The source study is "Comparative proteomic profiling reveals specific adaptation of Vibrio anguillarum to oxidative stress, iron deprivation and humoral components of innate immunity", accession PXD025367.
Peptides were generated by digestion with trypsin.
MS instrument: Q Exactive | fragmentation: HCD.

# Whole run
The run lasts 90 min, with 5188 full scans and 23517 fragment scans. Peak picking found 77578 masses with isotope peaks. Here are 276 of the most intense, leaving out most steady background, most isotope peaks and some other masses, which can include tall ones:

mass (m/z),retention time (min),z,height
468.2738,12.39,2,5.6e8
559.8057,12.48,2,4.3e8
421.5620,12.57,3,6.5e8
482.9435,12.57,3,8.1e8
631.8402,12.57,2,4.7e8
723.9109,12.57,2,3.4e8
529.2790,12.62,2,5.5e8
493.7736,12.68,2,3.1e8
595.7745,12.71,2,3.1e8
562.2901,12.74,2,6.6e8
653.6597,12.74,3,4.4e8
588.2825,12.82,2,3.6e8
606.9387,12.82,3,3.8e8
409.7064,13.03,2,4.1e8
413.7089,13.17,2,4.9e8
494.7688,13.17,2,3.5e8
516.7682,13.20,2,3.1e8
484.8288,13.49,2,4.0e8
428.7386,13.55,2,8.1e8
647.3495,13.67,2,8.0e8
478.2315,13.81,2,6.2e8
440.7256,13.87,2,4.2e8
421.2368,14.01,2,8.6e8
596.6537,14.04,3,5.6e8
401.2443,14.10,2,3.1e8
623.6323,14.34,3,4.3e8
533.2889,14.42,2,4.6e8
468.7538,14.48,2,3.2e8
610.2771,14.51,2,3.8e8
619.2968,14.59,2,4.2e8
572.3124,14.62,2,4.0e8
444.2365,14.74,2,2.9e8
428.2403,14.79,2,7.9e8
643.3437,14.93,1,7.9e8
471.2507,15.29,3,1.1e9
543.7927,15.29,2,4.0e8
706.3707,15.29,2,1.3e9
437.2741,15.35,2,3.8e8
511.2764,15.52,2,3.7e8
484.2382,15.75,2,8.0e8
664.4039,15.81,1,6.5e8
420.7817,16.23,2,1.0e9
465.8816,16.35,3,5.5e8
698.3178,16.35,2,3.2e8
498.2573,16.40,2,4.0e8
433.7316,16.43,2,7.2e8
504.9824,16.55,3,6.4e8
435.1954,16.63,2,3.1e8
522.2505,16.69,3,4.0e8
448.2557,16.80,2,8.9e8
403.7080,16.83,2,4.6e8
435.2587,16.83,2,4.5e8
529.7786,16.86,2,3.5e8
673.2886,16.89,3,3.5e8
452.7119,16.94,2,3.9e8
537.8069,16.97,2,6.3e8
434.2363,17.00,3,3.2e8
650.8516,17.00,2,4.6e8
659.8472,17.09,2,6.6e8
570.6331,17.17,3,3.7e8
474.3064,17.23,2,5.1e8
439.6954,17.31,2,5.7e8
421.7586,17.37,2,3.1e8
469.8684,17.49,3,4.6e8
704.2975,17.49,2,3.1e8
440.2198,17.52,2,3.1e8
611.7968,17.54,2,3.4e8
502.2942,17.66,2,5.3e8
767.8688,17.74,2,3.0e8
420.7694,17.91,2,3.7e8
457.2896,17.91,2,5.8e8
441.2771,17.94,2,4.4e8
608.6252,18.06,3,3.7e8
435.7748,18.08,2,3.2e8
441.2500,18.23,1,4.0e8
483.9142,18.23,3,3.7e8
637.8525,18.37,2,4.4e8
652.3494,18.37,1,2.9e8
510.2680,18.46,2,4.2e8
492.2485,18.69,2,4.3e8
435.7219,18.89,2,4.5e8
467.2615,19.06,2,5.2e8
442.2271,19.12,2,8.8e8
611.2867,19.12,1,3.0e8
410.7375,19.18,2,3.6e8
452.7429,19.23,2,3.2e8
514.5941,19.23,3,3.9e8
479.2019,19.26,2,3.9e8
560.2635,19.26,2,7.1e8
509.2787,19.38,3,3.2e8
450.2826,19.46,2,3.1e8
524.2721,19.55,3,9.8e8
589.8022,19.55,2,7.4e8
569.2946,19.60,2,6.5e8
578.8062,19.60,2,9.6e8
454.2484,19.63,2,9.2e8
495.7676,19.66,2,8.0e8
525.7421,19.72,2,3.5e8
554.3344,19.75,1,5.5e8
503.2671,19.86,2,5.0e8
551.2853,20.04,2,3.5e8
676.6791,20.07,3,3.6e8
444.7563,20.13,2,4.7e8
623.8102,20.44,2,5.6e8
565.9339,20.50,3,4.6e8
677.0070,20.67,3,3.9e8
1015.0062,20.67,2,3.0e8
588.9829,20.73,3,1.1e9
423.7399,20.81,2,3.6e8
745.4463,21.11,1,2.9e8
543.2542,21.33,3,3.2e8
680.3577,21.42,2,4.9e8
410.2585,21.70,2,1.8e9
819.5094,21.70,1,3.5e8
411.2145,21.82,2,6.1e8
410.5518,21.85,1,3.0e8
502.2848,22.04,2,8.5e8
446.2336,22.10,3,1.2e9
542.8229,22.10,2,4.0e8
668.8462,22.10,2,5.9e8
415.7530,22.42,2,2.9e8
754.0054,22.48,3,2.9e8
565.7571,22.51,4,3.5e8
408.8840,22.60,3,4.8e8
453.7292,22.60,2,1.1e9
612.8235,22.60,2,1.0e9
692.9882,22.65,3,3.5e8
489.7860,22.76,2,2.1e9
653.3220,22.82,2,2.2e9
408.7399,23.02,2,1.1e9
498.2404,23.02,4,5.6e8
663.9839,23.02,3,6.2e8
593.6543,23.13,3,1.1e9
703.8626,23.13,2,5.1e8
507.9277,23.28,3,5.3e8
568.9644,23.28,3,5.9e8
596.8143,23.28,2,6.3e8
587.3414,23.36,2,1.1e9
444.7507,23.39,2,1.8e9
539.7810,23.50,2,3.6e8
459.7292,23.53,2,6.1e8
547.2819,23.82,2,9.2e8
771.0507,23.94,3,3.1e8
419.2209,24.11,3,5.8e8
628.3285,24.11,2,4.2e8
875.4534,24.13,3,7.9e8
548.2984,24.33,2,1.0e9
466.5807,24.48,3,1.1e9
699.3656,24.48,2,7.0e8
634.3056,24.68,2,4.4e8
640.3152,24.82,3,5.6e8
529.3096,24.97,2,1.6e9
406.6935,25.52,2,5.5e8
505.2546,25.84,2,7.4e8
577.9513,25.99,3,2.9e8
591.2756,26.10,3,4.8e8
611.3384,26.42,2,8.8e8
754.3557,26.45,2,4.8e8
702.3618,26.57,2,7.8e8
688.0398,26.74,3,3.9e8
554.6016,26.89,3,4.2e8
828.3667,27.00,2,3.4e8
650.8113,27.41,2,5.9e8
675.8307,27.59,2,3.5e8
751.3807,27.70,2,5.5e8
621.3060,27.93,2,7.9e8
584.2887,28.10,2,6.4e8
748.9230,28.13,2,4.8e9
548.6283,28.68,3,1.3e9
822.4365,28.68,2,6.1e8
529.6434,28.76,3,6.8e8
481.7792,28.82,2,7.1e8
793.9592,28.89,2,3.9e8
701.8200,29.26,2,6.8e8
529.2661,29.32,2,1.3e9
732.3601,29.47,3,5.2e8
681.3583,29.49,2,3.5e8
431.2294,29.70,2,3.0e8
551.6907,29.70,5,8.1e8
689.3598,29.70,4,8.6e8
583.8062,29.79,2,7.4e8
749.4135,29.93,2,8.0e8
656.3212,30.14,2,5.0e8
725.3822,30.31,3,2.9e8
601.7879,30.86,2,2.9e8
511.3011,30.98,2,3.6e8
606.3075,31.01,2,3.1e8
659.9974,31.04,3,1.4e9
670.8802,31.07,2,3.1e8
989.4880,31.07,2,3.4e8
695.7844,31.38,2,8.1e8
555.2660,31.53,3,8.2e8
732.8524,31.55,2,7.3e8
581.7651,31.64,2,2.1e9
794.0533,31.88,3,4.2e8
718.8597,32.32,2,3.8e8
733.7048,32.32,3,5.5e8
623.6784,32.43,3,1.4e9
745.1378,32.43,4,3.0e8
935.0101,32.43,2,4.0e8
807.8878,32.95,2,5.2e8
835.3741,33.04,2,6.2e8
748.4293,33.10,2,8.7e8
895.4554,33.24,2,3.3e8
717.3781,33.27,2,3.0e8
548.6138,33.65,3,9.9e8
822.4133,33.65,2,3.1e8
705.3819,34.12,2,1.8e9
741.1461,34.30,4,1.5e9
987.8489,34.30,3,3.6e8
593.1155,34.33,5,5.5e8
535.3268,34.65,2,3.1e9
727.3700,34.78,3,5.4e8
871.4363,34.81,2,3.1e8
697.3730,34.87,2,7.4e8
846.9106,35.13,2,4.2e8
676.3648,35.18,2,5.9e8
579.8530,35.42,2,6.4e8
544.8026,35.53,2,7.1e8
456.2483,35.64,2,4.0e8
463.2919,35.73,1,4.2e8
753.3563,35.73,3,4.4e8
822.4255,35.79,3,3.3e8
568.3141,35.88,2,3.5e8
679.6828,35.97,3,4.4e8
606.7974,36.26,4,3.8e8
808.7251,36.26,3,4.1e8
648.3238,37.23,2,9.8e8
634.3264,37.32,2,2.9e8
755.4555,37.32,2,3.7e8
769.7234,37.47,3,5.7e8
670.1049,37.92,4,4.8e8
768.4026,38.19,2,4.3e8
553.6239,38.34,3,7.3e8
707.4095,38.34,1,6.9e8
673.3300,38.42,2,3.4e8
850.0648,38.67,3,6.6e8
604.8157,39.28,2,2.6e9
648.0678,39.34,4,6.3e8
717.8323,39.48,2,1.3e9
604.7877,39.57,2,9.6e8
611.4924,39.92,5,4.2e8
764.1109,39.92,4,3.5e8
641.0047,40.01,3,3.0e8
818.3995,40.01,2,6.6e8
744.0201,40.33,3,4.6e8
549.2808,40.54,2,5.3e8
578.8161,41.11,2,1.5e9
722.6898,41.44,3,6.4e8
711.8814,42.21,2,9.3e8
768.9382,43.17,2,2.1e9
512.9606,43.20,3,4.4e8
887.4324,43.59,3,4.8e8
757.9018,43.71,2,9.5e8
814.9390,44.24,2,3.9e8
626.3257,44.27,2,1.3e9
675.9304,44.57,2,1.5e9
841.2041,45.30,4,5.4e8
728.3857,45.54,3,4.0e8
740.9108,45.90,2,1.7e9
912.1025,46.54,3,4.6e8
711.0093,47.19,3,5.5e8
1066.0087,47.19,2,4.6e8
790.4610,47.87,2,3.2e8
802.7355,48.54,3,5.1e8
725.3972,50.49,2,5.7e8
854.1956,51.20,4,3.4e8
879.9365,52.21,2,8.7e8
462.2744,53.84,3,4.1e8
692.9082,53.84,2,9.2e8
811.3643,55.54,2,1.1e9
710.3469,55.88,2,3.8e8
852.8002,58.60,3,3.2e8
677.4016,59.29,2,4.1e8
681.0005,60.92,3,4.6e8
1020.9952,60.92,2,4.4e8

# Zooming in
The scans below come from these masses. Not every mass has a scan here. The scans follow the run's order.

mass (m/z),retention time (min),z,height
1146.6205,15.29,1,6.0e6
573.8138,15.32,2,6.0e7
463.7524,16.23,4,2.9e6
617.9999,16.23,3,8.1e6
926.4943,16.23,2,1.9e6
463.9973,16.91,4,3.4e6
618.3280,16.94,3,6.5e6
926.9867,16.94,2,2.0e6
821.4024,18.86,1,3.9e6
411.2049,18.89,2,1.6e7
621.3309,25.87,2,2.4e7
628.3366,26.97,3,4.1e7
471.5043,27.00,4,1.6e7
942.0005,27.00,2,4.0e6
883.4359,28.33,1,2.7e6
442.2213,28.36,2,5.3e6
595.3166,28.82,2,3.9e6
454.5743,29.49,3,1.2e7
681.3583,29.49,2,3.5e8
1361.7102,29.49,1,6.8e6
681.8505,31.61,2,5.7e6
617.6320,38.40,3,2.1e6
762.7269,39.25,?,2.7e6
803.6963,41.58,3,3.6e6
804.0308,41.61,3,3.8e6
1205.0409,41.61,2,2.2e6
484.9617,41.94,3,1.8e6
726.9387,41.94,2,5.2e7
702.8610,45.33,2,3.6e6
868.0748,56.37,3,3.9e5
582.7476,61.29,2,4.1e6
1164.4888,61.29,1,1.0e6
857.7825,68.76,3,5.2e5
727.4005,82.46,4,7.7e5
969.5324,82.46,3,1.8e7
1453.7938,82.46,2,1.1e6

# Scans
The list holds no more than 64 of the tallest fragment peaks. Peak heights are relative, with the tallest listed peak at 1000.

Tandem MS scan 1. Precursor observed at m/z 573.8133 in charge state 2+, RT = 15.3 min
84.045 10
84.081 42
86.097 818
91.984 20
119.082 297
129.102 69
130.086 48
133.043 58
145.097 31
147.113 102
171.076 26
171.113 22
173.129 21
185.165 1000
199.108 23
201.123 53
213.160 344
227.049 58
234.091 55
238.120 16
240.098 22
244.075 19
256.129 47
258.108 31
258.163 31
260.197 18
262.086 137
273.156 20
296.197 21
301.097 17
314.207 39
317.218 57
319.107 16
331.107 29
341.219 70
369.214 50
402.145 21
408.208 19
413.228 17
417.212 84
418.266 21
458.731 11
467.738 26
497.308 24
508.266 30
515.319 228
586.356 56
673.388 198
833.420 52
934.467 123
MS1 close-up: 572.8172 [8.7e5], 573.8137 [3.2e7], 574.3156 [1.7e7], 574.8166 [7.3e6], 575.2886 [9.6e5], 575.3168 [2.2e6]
Peak identities: 147.113: y1, 260.197: y2, 317.218: y3, 418.266: y4, 515.319: y5, 258.163: y5^2+, 586.356: y6, 673.388: y7, 833.420: y8, 417.212: y8^2+, 934.467: y9, 467.738: y9^2+, 213.160: b2, 314.207: b3, 129.102: y1-H2O, 130.086: y1-NH3, 497.308: y5-H2O, 408.208: y8-H2O^2+, 458.731: y9-H2O^2+, 508.266: y10-H2O^2+, 296.197: b3-H2O, 185.165: a2, 171.113: internal-GI, 173.129: internal-VT-CO, 199.108: internal-PT, 201.123: internal-VT, 234.091: internal-TC[Carbamidomethyl]-CO, 238.120: internal-SAP-H2O, 244.075: internal-TC[Carbamidomethyl]-H2O, 256.129: internal-SAP, 262.086: internal-TC[Carbamidomethyl], 301.097: internal-C[Carbamidomethyl]SA-H2O, 319.107: internal-C[Carbamidomethyl]SA, 369.214: internal-PTGI, 84.081: imm K-NH3, 86.097: imm L/I, 133.043: imm C(cam)
Candidates, best first:
1. LVTC[Carbamidomethyl]SAPTGIK - 99%

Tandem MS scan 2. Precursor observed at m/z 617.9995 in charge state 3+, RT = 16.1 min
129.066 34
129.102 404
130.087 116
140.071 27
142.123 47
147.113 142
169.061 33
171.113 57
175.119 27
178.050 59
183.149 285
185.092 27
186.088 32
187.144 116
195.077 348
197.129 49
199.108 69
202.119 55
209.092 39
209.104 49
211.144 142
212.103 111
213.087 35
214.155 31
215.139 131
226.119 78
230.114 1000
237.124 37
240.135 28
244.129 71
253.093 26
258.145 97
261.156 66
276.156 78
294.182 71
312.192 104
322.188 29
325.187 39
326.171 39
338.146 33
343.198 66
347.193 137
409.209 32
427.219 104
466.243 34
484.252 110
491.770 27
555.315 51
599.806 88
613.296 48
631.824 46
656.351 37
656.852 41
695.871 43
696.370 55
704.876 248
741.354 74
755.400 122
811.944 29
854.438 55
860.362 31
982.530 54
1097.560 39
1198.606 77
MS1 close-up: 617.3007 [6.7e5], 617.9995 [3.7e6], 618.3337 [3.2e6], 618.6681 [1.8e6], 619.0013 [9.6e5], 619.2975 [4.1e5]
Peak identities: 147.113: y1, 276.156: y2, 347.193: y3, 484.252: y4, 613.296: y5, 741.354: y6, 854.438: y7, 982.530: y8, 491.770: y8^2+, 1097.560: y9, 1198.606: y10, 599.806: y10^2+, 656.351: y11^2+, 704.876: y12^2+, 755.400: y13^2+, 811.944: y14^2+, 230.114: b2, 343.198: b3, 129.102: y1-H2O, 130.087: y1-NH3, 258.145: y2-H2O, 466.243: y4-H2O, 695.871: y12-H2O^2+, 212.103: b2-H2O, 213.087: b2-NH3, 325.187: b3-H2O, 326.171: b3-NH3, 427.219: b4-NH3, 202.119: a2, 171.113: internal-TP-CO, 183.149: internal-PL-CO, 187.144: internal-IT-CO, 197.129: internal-IT-H2O, 199.108: internal-TP, 209.104: internal-HA, 211.144: internal-PL, 215.139: internal-IT, 244.129: internal-DK, 294.182: internal-ITP-H2O, 312.192: internal-ITP, 338.146: internal-EHA, 555.315: internal-PLTDK, 656.852: y11^2+ isotope, 696.370: y12-H2O^2+ isotope
Candidates, best first:
1. TQITPLTDKIQEHAEK - 99%

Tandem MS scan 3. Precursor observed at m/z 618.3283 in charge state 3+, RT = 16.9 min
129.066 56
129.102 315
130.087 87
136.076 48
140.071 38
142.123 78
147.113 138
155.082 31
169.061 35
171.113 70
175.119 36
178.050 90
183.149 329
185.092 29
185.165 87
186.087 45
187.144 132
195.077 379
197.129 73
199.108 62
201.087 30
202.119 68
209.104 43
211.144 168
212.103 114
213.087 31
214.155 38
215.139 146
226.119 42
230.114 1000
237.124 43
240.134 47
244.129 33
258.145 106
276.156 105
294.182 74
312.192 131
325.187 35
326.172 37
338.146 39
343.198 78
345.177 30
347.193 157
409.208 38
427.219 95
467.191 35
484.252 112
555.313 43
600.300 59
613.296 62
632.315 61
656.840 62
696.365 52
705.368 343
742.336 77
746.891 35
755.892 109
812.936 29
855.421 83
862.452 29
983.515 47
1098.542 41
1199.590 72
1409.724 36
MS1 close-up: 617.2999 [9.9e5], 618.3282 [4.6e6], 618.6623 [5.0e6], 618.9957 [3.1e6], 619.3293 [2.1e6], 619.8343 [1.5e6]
Relative to scan 2, this peptide measures about 0.99 Da heavier. Recurring here: that scan's b2, b3, y1, y2, y3, y4 and y5. Shifted by that mass: that scan's y6 to 742.336, y7 to 855.421, y8 to 983.515, y9 to 1098.542, y10 to 1199.590.
Peak identities: 147.113: y1, 276.156: y2, 347.193: y3, 484.252: y4, 613.296: y5, 742.336: y6, 855.421: y7, 983.515: y8, 1098.542: y9, 1199.590: y10, 600.300: y10^2+, 656.840: y11^2+, 1409.724: y12, 705.368: y12^2+, 755.892: y13^2+, 230.114: b2, 343.198: b3, 129.102: y1-H2O, 130.087: y1-NH3, 258.145: y2-H2O, 696.365: y12-H2O^2+, 746.891: y13-H2O^2+, 212.103: b2-H2O, 213.087: b2-NH3, 325.187: b3-H2O, 326.172: b3-NH3, 427.219: b4-NH3, 202.119: a2, 171.113: internal-TP-CO, 183.149: internal-PL-CO, 187.144: internal-IT-CO, 197.129: internal-IT-H2O, 199.108: internal-TP, 201.087: internal-AE, 209.104: internal-HA, 211.144: internal-PL, 215.139: internal-IT, 244.129: internal-DK, 294.182: internal-ITP-H2O, 312.192: internal-ITP, 338.146: internal-EHA, 345.177: internal-TDK, 467.191: internal-Q[Deamidated]EHA, 555.313: internal-PLTDK
Candidates, best first:
1. TQITPLTDKIQ[Deamidated]EHAEK - 99%

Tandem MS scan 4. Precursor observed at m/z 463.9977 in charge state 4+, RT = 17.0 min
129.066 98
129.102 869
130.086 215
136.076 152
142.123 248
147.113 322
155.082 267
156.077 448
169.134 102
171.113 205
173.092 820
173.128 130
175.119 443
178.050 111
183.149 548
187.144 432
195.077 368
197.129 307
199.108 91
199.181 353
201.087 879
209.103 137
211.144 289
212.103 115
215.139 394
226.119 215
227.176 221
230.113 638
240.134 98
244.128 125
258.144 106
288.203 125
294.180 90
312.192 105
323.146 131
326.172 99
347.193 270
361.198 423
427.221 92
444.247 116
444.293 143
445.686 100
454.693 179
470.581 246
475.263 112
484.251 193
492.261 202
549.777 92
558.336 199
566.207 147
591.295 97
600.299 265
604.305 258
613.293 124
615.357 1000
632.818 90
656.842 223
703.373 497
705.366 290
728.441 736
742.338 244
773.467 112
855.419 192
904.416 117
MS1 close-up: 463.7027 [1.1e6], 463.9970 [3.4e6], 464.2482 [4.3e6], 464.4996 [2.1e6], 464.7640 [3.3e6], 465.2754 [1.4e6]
Same neutral mass as scan 3, at another charge and at about the same time. The peaks in common include that scan's y3, y4, y5, y6, y7, y10^2+, y11^2+ and y12^2+.
Peak identities: 147.113: y1, 347.193: y3, 484.251: y4, 613.293: y5, 742.338: y6, 855.419: y7, 492.261: y8^2+, 549.777: y9^2+, 600.299: y10^2+, 656.842: y11^2+, 705.366: y12^2+, 470.581: y12^3+, 230.113: b2, 444.247: b4, 129.102: y1-H2O, 130.086: y1-NH3, 258.144: y2-H2O, 591.295: y10-H2O^2+, 212.103: b2-H2O, 326.172: b3-NH3, 427.221: b4-NH3, 294.180: internal-ITP-H2O, 312.192: internal-ITP
Candidates, best first:
1. TQITPLTDKIQ[Deamidated]EHAEK - 99%

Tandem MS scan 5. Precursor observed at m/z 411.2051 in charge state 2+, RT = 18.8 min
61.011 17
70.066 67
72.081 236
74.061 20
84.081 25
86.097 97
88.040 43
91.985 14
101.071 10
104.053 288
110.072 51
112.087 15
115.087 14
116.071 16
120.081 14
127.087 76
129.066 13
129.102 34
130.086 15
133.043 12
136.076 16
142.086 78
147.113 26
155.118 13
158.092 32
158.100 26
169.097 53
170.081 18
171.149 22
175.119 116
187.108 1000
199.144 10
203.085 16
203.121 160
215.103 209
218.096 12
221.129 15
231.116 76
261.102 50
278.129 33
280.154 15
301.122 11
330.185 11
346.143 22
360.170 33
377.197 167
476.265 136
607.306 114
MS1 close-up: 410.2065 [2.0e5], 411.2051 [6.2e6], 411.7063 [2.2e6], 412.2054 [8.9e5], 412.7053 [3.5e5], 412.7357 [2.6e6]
Peak identities: 175.119: y1, 278.129: y2, 377.197: y3, 476.265: y4, 607.306: y5, 215.103: b2, 346.143: b3, 158.092: y1-NH3, 261.102: y2-NH3, 360.170: y3-NH3, 88.040: a1, 187.108: a2, 171.149: internal-VV-CO, 199.144: internal-VV, 203.085: internal-VC, 203.121: internal-VM-CO, 231.116: internal-VM, 330.185: internal-VMV, 72.081: imm V, 104.053: imm M, 112.087: imm R-NH3
Candidates, best first:
1. DVMVVCR - 98%

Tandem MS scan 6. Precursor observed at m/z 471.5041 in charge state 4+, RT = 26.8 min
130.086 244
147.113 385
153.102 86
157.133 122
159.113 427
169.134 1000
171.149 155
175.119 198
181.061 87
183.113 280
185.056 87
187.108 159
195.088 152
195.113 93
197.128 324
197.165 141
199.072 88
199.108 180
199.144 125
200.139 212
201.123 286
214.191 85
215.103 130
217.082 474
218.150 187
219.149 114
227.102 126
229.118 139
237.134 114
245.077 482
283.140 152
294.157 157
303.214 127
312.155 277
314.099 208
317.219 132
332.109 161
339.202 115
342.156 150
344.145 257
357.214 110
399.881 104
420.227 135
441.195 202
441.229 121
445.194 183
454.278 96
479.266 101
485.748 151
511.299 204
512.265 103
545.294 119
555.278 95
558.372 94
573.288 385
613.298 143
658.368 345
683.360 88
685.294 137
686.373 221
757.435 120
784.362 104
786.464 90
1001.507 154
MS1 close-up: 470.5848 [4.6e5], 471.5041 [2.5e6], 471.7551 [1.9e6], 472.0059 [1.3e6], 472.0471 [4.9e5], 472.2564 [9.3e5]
Peak identities: 147.113: y1, 218.150: y2, 317.219: y3, 159.113: y3^2+, 454.278: y4, 511.299: y5, 658.368: y6, 757.435: y7, 1001.507: y9, 399.881: y11^3+, 357.214: b3, 573.288: b5, 686.373: b6, 130.086: y1-NH3, 200.139: y2-H2O, 201.123: y2-NH3, 339.202: b3-H2O, 555.278: b5-H2O, 214.191: a2, 545.294: a5, 294.157: internal-GHV, 312.155: internal-PVD, 314.099: internal-DSE-H2O, 332.109: internal-DSE, 342.156: internal-FGH, 344.145: internal-VDE, 441.195: internal-PVDE, 445.194: internal-IDSE
Candidates, best first:
1. KIDSELPVDEVFGHVAK - 99%

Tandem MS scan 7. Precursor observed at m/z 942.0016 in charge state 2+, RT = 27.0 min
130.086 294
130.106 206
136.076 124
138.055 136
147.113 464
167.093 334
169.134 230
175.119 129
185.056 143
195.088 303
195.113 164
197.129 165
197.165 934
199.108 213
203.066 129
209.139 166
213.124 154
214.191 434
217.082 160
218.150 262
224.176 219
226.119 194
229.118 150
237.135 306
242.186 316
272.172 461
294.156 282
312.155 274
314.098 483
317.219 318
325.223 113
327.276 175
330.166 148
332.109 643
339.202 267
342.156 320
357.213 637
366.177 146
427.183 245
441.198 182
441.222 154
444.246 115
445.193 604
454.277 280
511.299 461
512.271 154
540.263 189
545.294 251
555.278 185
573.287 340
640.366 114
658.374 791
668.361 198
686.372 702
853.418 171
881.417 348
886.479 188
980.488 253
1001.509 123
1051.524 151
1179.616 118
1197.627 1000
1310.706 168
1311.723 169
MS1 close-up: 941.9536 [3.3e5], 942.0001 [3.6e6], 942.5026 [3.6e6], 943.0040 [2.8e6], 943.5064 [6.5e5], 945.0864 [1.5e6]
The same neutral mass as scan 6, in a different charge state and at about the same time. Recurring here: scan 6's b6, y1, y2, y3, y4, y5, y6 and y9.
Peak identities: 147.113: y1, 218.150: y2, 317.219: y3, 454.277: y4, 511.299: y5, 658.374: y6, 886.479: y8, 1001.509: y9, 1197.627: y11, 1310.706: y12, 242.186: b2, 357.213: b3, 444.246: b4, 573.287: b5, 686.372: b6, 130.086: y1-NH3, 1179.616: y11-H2O, 224.176: b2-H2O, 339.202: b3-H2O, 555.278: b5-H2O, 668.361: b6-H2O, 980.488: b9-NH3, 214.191: a2, 545.294: a5, 167.093: internal-GH-CO, 169.134: internal-PV-CO, 185.056: internal-DS-H2O, 195.088: internal-GH, 197.129: internal-PV, 203.066: internal-DS, 209.139: internal-HV-CO, 217.082: internal-SE, 229.118: internal-ID, 237.135: internal-HV, 294.156: internal-GHV, 312.155: internal-PVD, 314.098: internal-DSE-H2O, 330.166: internal-SEL, 332.109: internal-DSE, 342.156: internal-FGH, 441.198: internal-PVDE, 441.222: internal-VFGH, 445.193: internal-IDSE, 540.263: internal-PVDEV
Candidates, best first:
1. KIDSELPVDEVFGHVAK - 99%

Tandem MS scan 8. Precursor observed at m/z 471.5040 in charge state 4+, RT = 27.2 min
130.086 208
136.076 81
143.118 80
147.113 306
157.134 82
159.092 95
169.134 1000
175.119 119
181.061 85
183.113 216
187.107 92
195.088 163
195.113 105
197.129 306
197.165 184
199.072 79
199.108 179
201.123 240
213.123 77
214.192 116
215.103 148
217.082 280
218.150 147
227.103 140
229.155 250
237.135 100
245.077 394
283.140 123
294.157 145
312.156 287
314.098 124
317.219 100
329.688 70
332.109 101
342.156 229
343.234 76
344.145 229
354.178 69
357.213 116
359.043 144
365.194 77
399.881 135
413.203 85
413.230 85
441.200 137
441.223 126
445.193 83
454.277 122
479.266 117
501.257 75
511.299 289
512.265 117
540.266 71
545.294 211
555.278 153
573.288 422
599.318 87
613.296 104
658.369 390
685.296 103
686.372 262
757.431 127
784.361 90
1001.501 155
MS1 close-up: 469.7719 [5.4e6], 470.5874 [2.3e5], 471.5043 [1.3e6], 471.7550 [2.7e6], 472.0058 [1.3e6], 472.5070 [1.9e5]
The same precursor as scan 6 and at about the same time. Shared peaks include scan 6's y2, y3, y4, y5, y6, y7, y9 and y11^3+.
Peak identities: 147.113: y1, 218.150: y2, 317.219: y3, 454.277: y4, 511.299: y5, 658.369: y6, 329.688: y6^2+, 757.431: y7, 1001.501: y9, 501.257: y9^2+, 599.318: y11^2+, 399.881: y11^3+, 357.213: b3, 573.288: b5, 686.372: b6, 130.086: y1-NH3, 201.123: y2-NH3, 555.278: b5-H2O, 214.192: a2, 545.294: a5, 294.157: internal-GHV, 312.156: internal-PVD, 314.098: internal-DSE-H2O, 332.109: internal-DSE, 342.156: internal-FGH, 344.145: internal-VDE, 365.194: internal-GHVA, 441.200: internal-PVDE, 441.223: internal-VFGH, 445.193: internal-IDSE, 540.266: internal-PVDEV
Candidates, best first:
1. KIDSELPVDEVFGHVAK - 99%

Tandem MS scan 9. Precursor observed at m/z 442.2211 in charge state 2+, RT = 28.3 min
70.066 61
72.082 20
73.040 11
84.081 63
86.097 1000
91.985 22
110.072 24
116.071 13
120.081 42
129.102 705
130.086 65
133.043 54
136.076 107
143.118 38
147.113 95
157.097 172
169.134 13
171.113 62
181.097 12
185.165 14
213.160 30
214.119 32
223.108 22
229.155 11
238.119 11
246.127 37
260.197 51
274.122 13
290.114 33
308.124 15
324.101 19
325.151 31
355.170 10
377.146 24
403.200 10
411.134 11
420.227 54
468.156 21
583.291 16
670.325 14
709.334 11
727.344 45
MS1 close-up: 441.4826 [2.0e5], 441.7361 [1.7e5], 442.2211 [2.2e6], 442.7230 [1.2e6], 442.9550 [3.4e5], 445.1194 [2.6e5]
Peak identities: 147.113: y1, 260.197: y2, 420.227: y3, 583.291: y4, 670.325: y5, 727.344: y6, 157.097: b1, 214.119: b2, 130.086: y1-NH3, 403.200: y3-NH3, 709.334: y6-H2O, 355.170: y6-H2O^2+, 129.102: a1, 246.127: internal-C[Carbamidomethyl]I-CO, 274.122: internal-C[Carbamidomethyl]I, 290.114: internal-GSY-H2O, 308.124: internal-GSY, 324.101: internal-YC[Carbamidomethyl], 411.134: internal-SYC[Carbamidomethyl], 468.156: internal-GSYC[Carbamidomethyl], 84.081: imm K-NH3, 86.097: imm L/I, 133.043: imm C(cam), 136.076: imm Y
Candidates, best first:
1. [Carbamyl]-LGSYC[Carbamidomethyl]IK - 90%

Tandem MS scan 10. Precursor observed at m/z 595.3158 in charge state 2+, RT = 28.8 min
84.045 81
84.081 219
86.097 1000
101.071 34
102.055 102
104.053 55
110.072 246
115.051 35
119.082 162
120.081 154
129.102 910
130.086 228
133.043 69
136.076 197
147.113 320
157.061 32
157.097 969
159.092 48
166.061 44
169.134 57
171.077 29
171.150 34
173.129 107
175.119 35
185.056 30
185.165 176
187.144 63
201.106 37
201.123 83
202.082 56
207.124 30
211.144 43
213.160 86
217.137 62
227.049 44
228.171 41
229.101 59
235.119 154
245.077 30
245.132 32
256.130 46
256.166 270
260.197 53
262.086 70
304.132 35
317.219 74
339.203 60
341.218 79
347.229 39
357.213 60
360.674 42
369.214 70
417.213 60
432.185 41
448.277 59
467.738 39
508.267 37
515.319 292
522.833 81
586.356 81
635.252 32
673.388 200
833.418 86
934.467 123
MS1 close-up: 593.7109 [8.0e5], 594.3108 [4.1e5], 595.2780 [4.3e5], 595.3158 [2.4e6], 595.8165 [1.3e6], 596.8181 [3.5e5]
Relative to scan 1, the neutral mass is about 43.00 Da heavier. Recurring here: that scan's y3, y5, y6, y7, y8, y8^2+, y9 and y9^2+. Shifted by that mass: that scan's b2 to 256.166, b3 to 357.213.
Peak identities: 147.113: y1, 260.197: y2, 317.219: y3, 515.319: y5, 586.356: y6, 673.388: y7, 833.418: y8, 417.213: y8^2+, 934.467: y9, 467.738: y9^2+, 157.097: b1, 256.166: b2, 357.213: b3, 130.086: y1-NH3, 508.267: y10-H2O^2+, 339.203: b3-H2O, 129.102: a1, 228.171: a2, 173.129: internal-VT-CO, 201.123: internal-VT, 256.130: internal-SAP, 262.086: internal-TC[Carbamidomethyl], 369.214: internal-PTGI, 84.081: imm K-NH3, 86.097: imm L/I, 133.043: imm C(cam)
Candidates, best first:
1. [Carbamyl]-LVTC[Carbamidomethyl]SAPTGIK - 85%

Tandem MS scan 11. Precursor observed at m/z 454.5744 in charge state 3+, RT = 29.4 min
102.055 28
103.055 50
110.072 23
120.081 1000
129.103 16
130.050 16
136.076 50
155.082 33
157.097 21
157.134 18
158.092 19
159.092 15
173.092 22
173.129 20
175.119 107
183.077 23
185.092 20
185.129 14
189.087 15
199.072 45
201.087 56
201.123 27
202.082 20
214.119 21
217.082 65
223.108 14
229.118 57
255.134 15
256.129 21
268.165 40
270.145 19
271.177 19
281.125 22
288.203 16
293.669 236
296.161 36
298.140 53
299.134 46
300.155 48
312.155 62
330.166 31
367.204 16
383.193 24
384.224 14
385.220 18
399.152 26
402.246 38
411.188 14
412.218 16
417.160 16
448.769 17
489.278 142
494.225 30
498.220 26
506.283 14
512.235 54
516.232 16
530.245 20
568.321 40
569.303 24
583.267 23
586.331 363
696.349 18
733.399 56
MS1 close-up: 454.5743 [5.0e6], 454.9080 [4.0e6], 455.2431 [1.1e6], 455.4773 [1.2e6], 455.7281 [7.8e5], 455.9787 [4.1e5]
Peak identities: 175.119: y1, 288.203: y2, 402.246: y3, 489.278: y4, 586.331: y5, 293.669: y5^2+, 733.399: y6, 367.204: y6^2+, 201.087: b2, 530.245: b5, 158.092: y1-NH3, 271.177: y2-NH3, 385.220: y3-NH3, 568.321: y5-H2O, 569.303: y5-NH3, 183.077: b2-H2O, 296.161: b3-H2O, 411.188: b4-H2O, 512.235: b5-H2O, 102.055: a1, 173.092: a2, 157.097: internal-PS-CO, 157.134: internal-AI-CO, 173.129: internal-TV-CO, 185.092: internal-PS, 185.129: internal-AI, 189.087: internal-DT-CO, 199.072: internal-DT-H2O, 201.123: internal-TV, 202.082: internal-SN, 217.082: internal-DT, 229.118: internal-ID, 281.125: internal-PSN-H2O, 299.134: internal-PSN, 300.155: internal-AID, 312.155: internal-IDT-H2O, 330.166: internal-IDT, 412.218: internal-PSNI, 120.081: imm F
Candidates, best first:
1. EAIDTVFPSNIR - 99%

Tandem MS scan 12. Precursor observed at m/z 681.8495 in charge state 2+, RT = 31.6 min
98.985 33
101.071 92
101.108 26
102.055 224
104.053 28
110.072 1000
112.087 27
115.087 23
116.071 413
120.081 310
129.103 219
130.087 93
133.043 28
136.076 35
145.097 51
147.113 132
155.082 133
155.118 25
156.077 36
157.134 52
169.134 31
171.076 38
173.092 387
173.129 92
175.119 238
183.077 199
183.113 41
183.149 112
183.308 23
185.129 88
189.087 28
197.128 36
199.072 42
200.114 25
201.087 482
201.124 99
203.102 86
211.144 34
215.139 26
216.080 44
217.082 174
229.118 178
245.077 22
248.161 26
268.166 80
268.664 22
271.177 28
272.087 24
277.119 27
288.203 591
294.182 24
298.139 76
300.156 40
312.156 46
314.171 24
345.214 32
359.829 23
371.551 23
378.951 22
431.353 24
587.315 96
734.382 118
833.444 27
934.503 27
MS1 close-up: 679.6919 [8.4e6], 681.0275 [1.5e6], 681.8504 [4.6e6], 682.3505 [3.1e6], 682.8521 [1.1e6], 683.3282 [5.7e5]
Relative to scan 11, the neutral mass is about 0.98 Da heavier. Shared peaks include that scan's b2, y1 and y2. Shifted by that mass: scan 11's y5 to 587.315, y6 to 734.382.
Peak identities: 175.119: y1, 288.203: y2, 587.315: y5, 734.382: y6, 833.444: y7, 934.503: y8, 201.087: b2, 314.171: b3, 271.177: y2-NH3, 183.077: b2-H2O, 102.055: a1, 173.092: a2, 300.156: internal-AID, 112.087: imm R-NH3, 120.081: imm F
Candidates, best first:
1. EAIDTVFPSN[Deamidated]IR - 99%

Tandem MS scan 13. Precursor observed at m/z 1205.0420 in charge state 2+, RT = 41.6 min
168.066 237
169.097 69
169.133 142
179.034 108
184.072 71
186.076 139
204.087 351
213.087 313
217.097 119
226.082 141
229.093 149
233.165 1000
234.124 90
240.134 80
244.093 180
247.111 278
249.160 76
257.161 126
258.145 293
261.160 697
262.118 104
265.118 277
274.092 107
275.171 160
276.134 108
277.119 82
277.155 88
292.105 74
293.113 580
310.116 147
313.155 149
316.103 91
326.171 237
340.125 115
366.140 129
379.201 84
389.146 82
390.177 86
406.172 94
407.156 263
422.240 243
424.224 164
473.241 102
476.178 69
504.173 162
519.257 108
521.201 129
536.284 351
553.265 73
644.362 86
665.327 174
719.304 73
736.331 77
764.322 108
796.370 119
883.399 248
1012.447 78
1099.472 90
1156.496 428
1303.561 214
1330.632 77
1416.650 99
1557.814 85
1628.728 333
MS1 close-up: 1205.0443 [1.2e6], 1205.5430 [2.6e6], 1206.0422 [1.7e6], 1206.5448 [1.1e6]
Peak identities: 275.171: y2, 422.240: y3, 536.284: y4, 665.327: y5, 796.370: y6, 883.399: y7, 1012.447: y8, 1099.472: y9, 1156.496: y10, 1303.561: y11, 1416.650: y12, 1628.728: y14, 261.160: b2, 424.224: b3, 553.265: b4, 257.161: y2-H2O, 258.145: y2-NH3, 519.257: y4-NH3, 764.322: b6-NH3, 233.165: a2, 213.087: internal-PD, 226.082: internal-EN-H2O, 229.093: internal-NN, 234.124: internal-NF-CO, 244.093: internal-EN, 249.160: internal-IY-CO, 262.118: internal-NF, 265.118: internal-YE-CO, 276.134: internal-FQ, 277.155: internal-IY, 293.113: internal-YE, 326.171: internal-PDL, 389.146: internal-YEN-H2O, 390.177: internal-NFQ, 407.156: internal-YEN, 473.241: internal-PDLF, 521.201: internal-YENN
Candidates, best first:
1. FIYENNPDLFGSESMENFQK - 99%

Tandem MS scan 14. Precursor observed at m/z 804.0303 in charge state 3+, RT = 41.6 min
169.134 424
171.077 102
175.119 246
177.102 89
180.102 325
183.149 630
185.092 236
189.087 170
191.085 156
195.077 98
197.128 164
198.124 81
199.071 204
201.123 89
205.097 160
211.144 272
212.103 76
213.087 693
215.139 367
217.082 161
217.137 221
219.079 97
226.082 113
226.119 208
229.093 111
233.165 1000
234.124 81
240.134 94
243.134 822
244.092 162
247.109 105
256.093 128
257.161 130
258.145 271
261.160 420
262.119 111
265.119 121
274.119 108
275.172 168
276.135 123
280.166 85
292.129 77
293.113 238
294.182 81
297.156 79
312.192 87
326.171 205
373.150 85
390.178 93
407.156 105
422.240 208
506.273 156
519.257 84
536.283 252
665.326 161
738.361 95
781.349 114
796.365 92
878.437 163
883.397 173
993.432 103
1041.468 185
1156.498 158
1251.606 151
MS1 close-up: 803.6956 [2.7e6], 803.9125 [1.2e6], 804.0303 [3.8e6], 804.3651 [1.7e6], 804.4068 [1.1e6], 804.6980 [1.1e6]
Peak identities: 275.172: y2, 422.240: y3, 536.283: y4, 665.326: y5, 796.365: y6, 883.397: y7, 1156.498: y10, 261.160: b2, 781.349: b6, 993.432: b8, 257.161: y2-H2O, 258.145: y2-NH3, 519.257: y4-NH3, 390.178: y6-NH3^2+, 233.165: a2, 274.119: internal-FGS-H2O, 292.129: internal-FGS, 326.171: internal-PDL, 407.156: internal-YEN
Candidates, best first:
1. FIYENNPDLFGSESMENFQK isolated at M+1 - 99%

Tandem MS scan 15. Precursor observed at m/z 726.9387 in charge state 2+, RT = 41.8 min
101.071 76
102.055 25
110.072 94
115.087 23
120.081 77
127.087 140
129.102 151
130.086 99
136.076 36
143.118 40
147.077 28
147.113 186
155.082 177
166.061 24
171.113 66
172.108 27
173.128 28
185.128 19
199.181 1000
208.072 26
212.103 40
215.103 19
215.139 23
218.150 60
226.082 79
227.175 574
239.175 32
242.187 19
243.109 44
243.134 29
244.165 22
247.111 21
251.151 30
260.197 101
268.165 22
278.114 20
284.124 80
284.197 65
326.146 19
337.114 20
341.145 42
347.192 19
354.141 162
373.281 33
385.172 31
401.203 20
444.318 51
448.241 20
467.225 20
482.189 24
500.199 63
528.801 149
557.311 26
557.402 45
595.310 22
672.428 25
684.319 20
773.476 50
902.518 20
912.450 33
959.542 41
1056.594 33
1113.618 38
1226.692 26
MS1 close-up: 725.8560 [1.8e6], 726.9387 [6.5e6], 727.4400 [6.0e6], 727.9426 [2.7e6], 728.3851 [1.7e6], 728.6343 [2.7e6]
Peak identities: 147.113: y1, 260.197: y2, 373.281: y3, 444.318: y4, 557.402: y5, 672.428: y6, 773.476: y7, 902.518: y8, 959.542: y9, 1056.594: y10, 528.801: y10^2+, 1113.618: y11, 557.311: y11^2+, 1226.692: y12, 227.175: b2, 129.102: y1-H2O, 130.086: y1-NH3, 242.187: y2-H2O, 199.181: a2, 127.087: internal-GP-CO, 143.118: internal-LG-CO, 155.082: internal-GP, 171.113: internal-LG, 185.128: internal-IA, 212.103: internal-GPG, 268.165: internal-LGP, 284.124: internal-PGE, 284.197: internal-ILG, 341.145: internal-GPGE, 385.172: internal-PGET, 401.203: internal-TDIA, 500.199: internal-PGETD, 102.055: imm E
Candidates, best first:
1. LILGPGETDIALLK - 99%

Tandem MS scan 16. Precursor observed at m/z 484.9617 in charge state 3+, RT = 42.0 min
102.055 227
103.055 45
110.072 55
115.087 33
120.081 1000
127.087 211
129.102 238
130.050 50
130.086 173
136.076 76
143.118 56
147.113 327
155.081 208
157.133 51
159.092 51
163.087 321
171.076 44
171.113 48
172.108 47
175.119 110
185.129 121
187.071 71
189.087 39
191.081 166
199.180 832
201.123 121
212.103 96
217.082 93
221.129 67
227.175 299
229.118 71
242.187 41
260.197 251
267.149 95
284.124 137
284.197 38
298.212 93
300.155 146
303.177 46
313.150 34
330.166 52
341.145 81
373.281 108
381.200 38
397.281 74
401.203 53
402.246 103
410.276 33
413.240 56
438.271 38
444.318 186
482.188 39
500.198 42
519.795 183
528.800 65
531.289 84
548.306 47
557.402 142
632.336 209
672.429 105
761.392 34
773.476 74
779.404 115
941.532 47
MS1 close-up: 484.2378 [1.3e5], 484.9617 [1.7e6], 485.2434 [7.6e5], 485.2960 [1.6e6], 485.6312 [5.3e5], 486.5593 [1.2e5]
Same neutral mass as scan 15, in a different charge state and at about the same time. Shared peaks include that scan's y1, y2, y3, y4, y5, y6, y7 and y10^2+.
Peak identities: 147.113: y1, 260.197: y2, 373.281: y3, 444.318: y4, 557.402: y5, 672.429: y6, 773.476: y7, 528.800: y10^2+, 227.175: b2, 397.281: b4, 129.102: y1-H2O, 130.086: y1-NH3, 242.187: y2-H2O, 941.532: y9-H2O, 519.795: y10-H2O^2+, 548.306: y11-H2O^2+, 199.180: a2, 212.103: internal-GPG, 284.124: internal-PGE, 284.197: internal-ILG, 298.212: internal-IAL, 300.155: internal-DIA, 330.166: internal-TDI, 341.145: internal-GPGE, 401.203: internal-TDIA, 413.240: internal-DIAL, 500.198: internal-PGETD, 102.055: imm E
Candidates, best first:
1. LILGPGETDIALLK - 99%

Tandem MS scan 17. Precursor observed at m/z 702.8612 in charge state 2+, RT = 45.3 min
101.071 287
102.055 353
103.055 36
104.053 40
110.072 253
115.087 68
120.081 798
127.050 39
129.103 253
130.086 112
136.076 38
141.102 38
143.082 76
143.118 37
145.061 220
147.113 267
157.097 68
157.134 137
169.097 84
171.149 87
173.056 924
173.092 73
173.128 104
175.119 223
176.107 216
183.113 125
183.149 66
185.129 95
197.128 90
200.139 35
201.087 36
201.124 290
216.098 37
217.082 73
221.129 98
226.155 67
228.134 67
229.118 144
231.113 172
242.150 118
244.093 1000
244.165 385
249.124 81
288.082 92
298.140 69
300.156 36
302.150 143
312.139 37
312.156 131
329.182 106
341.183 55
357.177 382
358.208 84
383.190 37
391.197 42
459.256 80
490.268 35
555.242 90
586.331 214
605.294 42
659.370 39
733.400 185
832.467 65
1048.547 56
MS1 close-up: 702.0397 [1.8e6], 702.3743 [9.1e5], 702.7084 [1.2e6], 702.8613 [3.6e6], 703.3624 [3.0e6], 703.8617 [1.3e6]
Relative to scan 11, the neutral mass is about 43.01 Da heavier. The peaks in common include scan 11's y1, y5 and y6. Moved by the same mass: that scan's b2 to 244.093.
Peak identities: 175.119: y1, 586.331: y5, 733.400: y6, 832.467: y7, 1048.547: y9, 173.056: b1, 244.093: b2, 357.177: b3, 555.242: b5-H2O, 145.061: a1, 216.098: a2, 329.182: a3, 157.134: internal-AI-CO, 173.128: internal-TV-CO, 183.113: internal-TV-H2O, 185.129: internal-AI, 200.139: internal-NI-CO, 201.124: internal-TV, 217.082: internal-DT, 228.134: internal-NI, 229.118: internal-ID, 300.156: internal-AID, 102.055: imm E, 120.081: imm F
Candidates, best first:
1. [Carbamyl]-EAIDTVFPSNIR - 90%

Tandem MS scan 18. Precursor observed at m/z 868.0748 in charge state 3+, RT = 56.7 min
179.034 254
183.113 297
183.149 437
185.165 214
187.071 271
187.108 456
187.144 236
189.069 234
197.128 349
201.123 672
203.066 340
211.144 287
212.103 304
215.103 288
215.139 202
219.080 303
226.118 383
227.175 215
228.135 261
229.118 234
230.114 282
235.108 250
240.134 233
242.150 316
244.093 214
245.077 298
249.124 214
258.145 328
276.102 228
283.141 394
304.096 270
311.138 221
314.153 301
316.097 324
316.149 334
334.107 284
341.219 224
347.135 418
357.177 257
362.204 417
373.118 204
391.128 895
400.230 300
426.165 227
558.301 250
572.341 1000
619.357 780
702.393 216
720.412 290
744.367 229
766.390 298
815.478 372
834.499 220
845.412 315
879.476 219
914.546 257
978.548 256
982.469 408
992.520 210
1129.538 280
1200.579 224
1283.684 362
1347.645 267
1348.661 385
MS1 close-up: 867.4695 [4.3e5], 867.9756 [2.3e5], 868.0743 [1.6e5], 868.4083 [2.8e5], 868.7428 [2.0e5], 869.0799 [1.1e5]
Peak identities: 400.230: y3, 558.301: y5, 744.367: y7, 845.412: y8, 982.469: y9, 1129.538: y10, 1200.579: y11, 1347.645: y12, 203.066: b2, 334.107: b3, 391.128: b4, 316.097: b3-H2O, 373.118: b4-H2O, 242.150: internal-AGL, 244.093: internal-DAG, 276.102: internal-SMG, 341.219: internal-AGLV, 357.177: internal-DAGL, 426.165: internal-FYD
Candidates, best first:
1. DSMGVFYDAGLVFAFHTGEGTPQR - 90%
Probable second peptide in the scan: VAVSEVAHQASLDVDEAGATAAAATGVVLM[Oxidation]PLSFR (4+, m/z 868.20): 619.357: y5, 766.390: y6, 879.476: y7, 978.548: y8, 992.520: b10

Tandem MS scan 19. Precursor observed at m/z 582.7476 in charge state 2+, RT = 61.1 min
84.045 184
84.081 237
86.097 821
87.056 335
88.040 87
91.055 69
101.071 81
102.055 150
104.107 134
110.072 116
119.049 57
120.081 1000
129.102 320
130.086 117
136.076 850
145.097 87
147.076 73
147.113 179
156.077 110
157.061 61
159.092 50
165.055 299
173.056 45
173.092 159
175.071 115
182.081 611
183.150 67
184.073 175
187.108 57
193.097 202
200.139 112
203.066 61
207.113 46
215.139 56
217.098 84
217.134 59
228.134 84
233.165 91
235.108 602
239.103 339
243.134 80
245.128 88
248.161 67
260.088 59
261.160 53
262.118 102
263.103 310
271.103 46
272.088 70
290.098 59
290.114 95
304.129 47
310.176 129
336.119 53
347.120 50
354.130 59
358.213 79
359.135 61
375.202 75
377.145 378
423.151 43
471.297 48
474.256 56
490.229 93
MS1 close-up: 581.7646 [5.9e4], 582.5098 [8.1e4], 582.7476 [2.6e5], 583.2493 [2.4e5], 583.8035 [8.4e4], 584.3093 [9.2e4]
Peak identities: 182.081: y1, 239.103: y2, 354.130: y3, 263.103: b2, 377.145: b3, 490.229: b4, 336.119: y3-H2O, 423.151: y4-H2O, 359.135: b3-H2O, 88.040: a1, 235.108: a2, 147.076: internal-SS-CO, 157.061: internal-SS-H2O, 173.056: internal-DG, 175.071: internal-SS, 200.139: internal-NL-CO, 203.066: internal-SD, 228.134: internal-NL, 233.165: internal-LF-CO, 260.088: internal-SDG, 261.160: internal-LF, 262.118: internal-FN, 272.088: internal-SSD-H2O, 290.098: internal-SSD, 347.120: internal-SSDG, 375.202: internal-FNL, 86.097: imm L/I, 87.056: imm N, 120.081: imm F, 136.076: imm Y
Candidates, best first:
1. DFNLFSSDGY - 99%

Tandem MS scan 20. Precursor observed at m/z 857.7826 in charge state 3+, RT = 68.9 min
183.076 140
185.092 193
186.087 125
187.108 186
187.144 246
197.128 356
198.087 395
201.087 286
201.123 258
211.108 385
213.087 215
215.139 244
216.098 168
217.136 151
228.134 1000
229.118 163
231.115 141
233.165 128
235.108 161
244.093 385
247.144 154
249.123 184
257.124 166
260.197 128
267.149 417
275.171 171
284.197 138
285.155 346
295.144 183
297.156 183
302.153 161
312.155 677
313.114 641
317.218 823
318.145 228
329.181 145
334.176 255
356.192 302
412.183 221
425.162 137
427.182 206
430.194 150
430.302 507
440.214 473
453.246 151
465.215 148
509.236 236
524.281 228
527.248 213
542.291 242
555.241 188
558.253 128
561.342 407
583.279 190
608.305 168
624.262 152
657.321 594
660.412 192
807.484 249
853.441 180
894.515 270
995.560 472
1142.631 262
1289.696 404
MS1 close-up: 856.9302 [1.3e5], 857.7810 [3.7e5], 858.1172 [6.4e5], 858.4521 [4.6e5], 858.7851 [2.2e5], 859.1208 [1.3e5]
Peak identities: 260.197: y2, 317.218: y3, 430.302: y4, 561.342: y5, 660.412: y6, 807.484: y7, 894.515: y8, 995.560: y9, 1142.631: y10, 1289.696: y11, 228.134: b2, 285.155: b3, 356.192: b4, 542.291: b6, 657.321: b7, 853.441: b9, 211.108: b2-NH3, 524.281: b6-H2O, 185.092: internal-DP-CO, 186.087: internal-QG, 187.108: internal-SV, 197.128: internal-PV, 198.087: internal-QS-H2O, 213.087: internal-DP, 216.098: internal-QS, 231.115: internal-VM, 235.108: internal-SF, 244.093: internal-DQ, 247.144: internal-VF, 249.123: internal-FT, 257.124: internal-QGA, 267.149: internal-FF-CO, 284.197: internal-IGI, 295.144: internal-FF, 302.153: internal-MIG, 312.155: internal-VDP, 334.176: internal-SVF, 427.182: internal-DPVD, 430.194: internal-VDQS, 440.214: internal-PVDQ, 465.215: internal-SFVM, 527.248: internal-PVDQS
Candidates, best first:
1. VQGASVDPVDQSVFFTSFVMIGIK - 99%

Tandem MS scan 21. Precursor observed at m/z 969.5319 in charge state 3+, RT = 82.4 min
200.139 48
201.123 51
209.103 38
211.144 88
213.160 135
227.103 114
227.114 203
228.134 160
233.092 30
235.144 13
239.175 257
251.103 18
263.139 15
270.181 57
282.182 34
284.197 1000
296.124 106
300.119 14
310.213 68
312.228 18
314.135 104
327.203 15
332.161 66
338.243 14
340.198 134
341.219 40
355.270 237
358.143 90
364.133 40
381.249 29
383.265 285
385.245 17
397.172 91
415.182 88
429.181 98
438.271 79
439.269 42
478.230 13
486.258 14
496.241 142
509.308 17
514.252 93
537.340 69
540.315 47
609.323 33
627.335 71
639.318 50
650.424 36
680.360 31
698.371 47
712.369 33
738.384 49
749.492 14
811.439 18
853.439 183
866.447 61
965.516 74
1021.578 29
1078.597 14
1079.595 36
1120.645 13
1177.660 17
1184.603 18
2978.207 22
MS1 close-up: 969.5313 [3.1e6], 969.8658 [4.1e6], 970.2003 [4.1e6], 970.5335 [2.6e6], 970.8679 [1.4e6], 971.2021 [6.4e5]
Peak identities: 227.114: y2, 340.198: y3, 439.269: y4, 540.315: y5, 853.439: y8, 1184.603: y11, 284.197: b3, 383.265: b4, 811.439: b8, 1021.578: b10, 1120.645: b11, 209.103: y2-H2O, 738.384: y7-H2O, 355.270: a4, 270.181: internal-AVV, 282.182: internal-APL, 296.124: internal-PSE-H2O, 310.213: internal-PLV, 312.228: internal-VLV, 314.135: internal-PSE, 327.203: internal-VQV, 341.219: internal-LVQ, 358.143: internal-PEM, 381.249: internal-APLV, 385.245: internal-TVIA, 415.182: internal-PSET, 429.181: internal-PEMA, 438.271: internal-PLVQ, 514.252: internal-PSETV, 537.340: internal-PLVQV, 627.335: internal-PSETVI, 639.318: internal-PEMAPL, 650.424: internal-PLVQVL
Candidates, best first:
1. LAVVPEMAPLVQVLVYSMLPSETVIAH - 90%

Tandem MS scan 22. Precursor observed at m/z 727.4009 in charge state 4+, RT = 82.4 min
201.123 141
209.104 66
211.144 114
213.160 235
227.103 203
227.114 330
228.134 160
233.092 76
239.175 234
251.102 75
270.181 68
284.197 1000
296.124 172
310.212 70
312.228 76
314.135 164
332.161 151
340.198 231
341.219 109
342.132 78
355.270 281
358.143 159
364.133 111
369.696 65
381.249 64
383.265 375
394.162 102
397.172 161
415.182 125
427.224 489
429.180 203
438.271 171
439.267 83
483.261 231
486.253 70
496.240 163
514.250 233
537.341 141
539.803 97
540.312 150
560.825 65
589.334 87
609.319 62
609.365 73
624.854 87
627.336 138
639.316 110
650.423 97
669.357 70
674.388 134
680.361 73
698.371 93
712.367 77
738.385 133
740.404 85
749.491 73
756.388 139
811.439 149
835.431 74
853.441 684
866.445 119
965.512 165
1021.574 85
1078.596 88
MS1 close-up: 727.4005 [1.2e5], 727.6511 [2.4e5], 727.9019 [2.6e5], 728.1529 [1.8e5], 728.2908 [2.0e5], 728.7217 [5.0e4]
The same neutral mass as scan 21, at another charge and at about the same time. The peaks in common include scan 21's b4, b8, b10, y2, y3, y4, y5 and y8.
Peak identities: 227.114: y2, 340.198: y3, 439.267: y4, 540.312: y5, 669.357: y6, 756.388: y7, 853.441: y8, 427.224: y8^2+, 284.197: b3, 383.265: b4, 609.365: b6, 740.404: b7, 811.439: b8, 1021.574: b10, 209.104: y2-H2O, 738.385: y7-H2O, 369.696: y7-H2O^2+, 835.431: y8-H2O, 355.270: a4, 201.123: internal-TV, 211.144: internal-PL, 213.160: internal-LV, 227.103: internal-PE, 228.134: internal-VQ, 233.092: internal-YS-H2O, 251.102: internal-YS, 270.181: internal-AVV, 296.124: internal-PSE-H2O, 310.212: internal-PLV, 312.228: internal-VLV, 314.135: internal-PSE, 332.161: internal-SML, 341.219: internal-LVQ, 358.143: internal-PEM, 381.249: internal-APLV, 415.182: internal-PSET, 429.180: internal-PEMA, 438.271: internal-PLVQ, 514.250: internal-PSETV, 537.341: internal-PLVQV, 627.336: internal-PSETVI, 639.316: internal-PEMAPL, 650.423: internal-PLVQVL
Candidates, best first:
1. LAVVPEMAPLVQVLVYSMLPSETVIAH - 99%

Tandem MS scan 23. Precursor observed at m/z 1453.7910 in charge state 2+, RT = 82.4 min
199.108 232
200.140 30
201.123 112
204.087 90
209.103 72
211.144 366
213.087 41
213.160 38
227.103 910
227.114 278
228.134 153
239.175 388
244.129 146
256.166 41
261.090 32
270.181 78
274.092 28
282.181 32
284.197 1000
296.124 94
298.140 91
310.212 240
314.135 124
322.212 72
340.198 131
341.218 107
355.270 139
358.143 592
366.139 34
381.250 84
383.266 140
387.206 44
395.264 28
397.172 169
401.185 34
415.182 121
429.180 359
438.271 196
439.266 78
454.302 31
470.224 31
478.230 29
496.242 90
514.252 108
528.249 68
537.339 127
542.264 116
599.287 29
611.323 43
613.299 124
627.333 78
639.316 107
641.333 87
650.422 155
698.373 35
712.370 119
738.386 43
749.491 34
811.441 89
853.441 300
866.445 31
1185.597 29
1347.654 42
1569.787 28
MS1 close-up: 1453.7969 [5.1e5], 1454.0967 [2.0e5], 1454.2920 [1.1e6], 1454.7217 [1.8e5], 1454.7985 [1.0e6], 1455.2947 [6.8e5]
Same neutral mass as scan 21, at another charge and at about the same time. Shared peaks include scan 21's b3, b4, b8, y2, y3, y4 and y8.
Peak identities: 227.114: y2, 340.198: y3, 439.266: y4, 853.441: y8, 1347.654: y12, 284.197: b3, 383.266: b4, 811.441: b8, 209.103: y2-H2O, 355.270: a4, 270.181: internal-AVV, 282.181: internal-APL, 296.124: internal-PSE-H2O, 310.212: internal-PLV, 314.135: internal-PSE, 341.218: internal-LVQ, 358.143: internal-PEM, 381.250: internal-APLV, 415.182: internal-PSET, 429.180: internal-PEMA, 438.271: internal-PLVQ, 514.252: internal-PSETV, 537.339: internal-PLVQV, 627.333: internal-PSETVI, 639.316: internal-PEMAPL, 650.422: internal-PLVQVL
Candidates, best first:
1. LAVVPEMAPLVQVLVYSMLPSETVIAH - 50%

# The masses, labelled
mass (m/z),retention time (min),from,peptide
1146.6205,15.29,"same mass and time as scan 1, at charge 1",LVTC[Carbamidomethyl]SAPTGIK
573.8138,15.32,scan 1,LVTC[Carbamidomethyl]SAPTGIK
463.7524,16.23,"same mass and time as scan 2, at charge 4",TQITPLTDKIQEHAEK
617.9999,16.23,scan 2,TQITPLTDKIQEHAEK
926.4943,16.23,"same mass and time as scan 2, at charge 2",TQITPLTDKIQEHAEK
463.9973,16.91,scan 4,TQITPLTDKIQ[Deamidated]EHAEK
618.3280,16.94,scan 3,TQITPLTDKIQ[Deamidated]EHAEK
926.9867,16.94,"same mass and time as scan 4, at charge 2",TQITPLTDKIQ[Deamidated]EHAEK
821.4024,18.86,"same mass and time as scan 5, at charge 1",DVMVVCR
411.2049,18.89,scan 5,DVMVVCR
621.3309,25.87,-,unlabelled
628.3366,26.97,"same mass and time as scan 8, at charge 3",KIDSELPVDEVFGHVAK
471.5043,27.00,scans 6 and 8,KIDSELPVDEVFGHVAK
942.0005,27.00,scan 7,KIDSELPVDEVFGHVAK
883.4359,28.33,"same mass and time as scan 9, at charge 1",[Carbamyl]-LGSYC[Carbamidomethyl]IK
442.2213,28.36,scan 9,[Carbamyl]-LGSYC[Carbamidomethyl]IK
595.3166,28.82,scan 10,[Carbamyl]-LVTC[Carbamidomethyl]SAPTGIK
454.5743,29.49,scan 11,EAIDTVFPSNIR
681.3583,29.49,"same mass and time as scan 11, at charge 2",EAIDTVFPSNIR
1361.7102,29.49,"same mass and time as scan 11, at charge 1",EAIDTVFPSNIR
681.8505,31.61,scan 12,EAIDTVFPSN[Deamidated]IR
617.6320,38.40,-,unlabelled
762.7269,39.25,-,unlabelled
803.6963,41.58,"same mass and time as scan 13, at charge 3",FIYENNPDLFGSESMENFQK
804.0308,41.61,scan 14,FIYENNPDLFGSESMENFQK isolated at M+1
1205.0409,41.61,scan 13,FIYENNPDLFGSESMENFQK
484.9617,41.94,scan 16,LILGPGETDIALLK
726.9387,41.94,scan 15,LILGPGETDIALLK
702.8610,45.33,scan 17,[Carbamyl]-EAIDTVFPSNIR
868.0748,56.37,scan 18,DSMGVFYDAGLVFAFHTGEGTPQR
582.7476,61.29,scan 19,DFNLFSSDGY
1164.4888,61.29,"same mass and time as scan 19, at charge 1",DFNLFSSDGY
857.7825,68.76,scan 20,VQGASVDPVDQSVFFTSFVMIGIK
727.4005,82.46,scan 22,LAVVPEMAPLVQVLVYSMLPSETVIAH
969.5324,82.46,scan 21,LAVVPEMAPLVQVLVYSMLPSETVIAH
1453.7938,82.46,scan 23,LAVVPEMAPLVQVLVYSMLPSETVIAH (uncertain)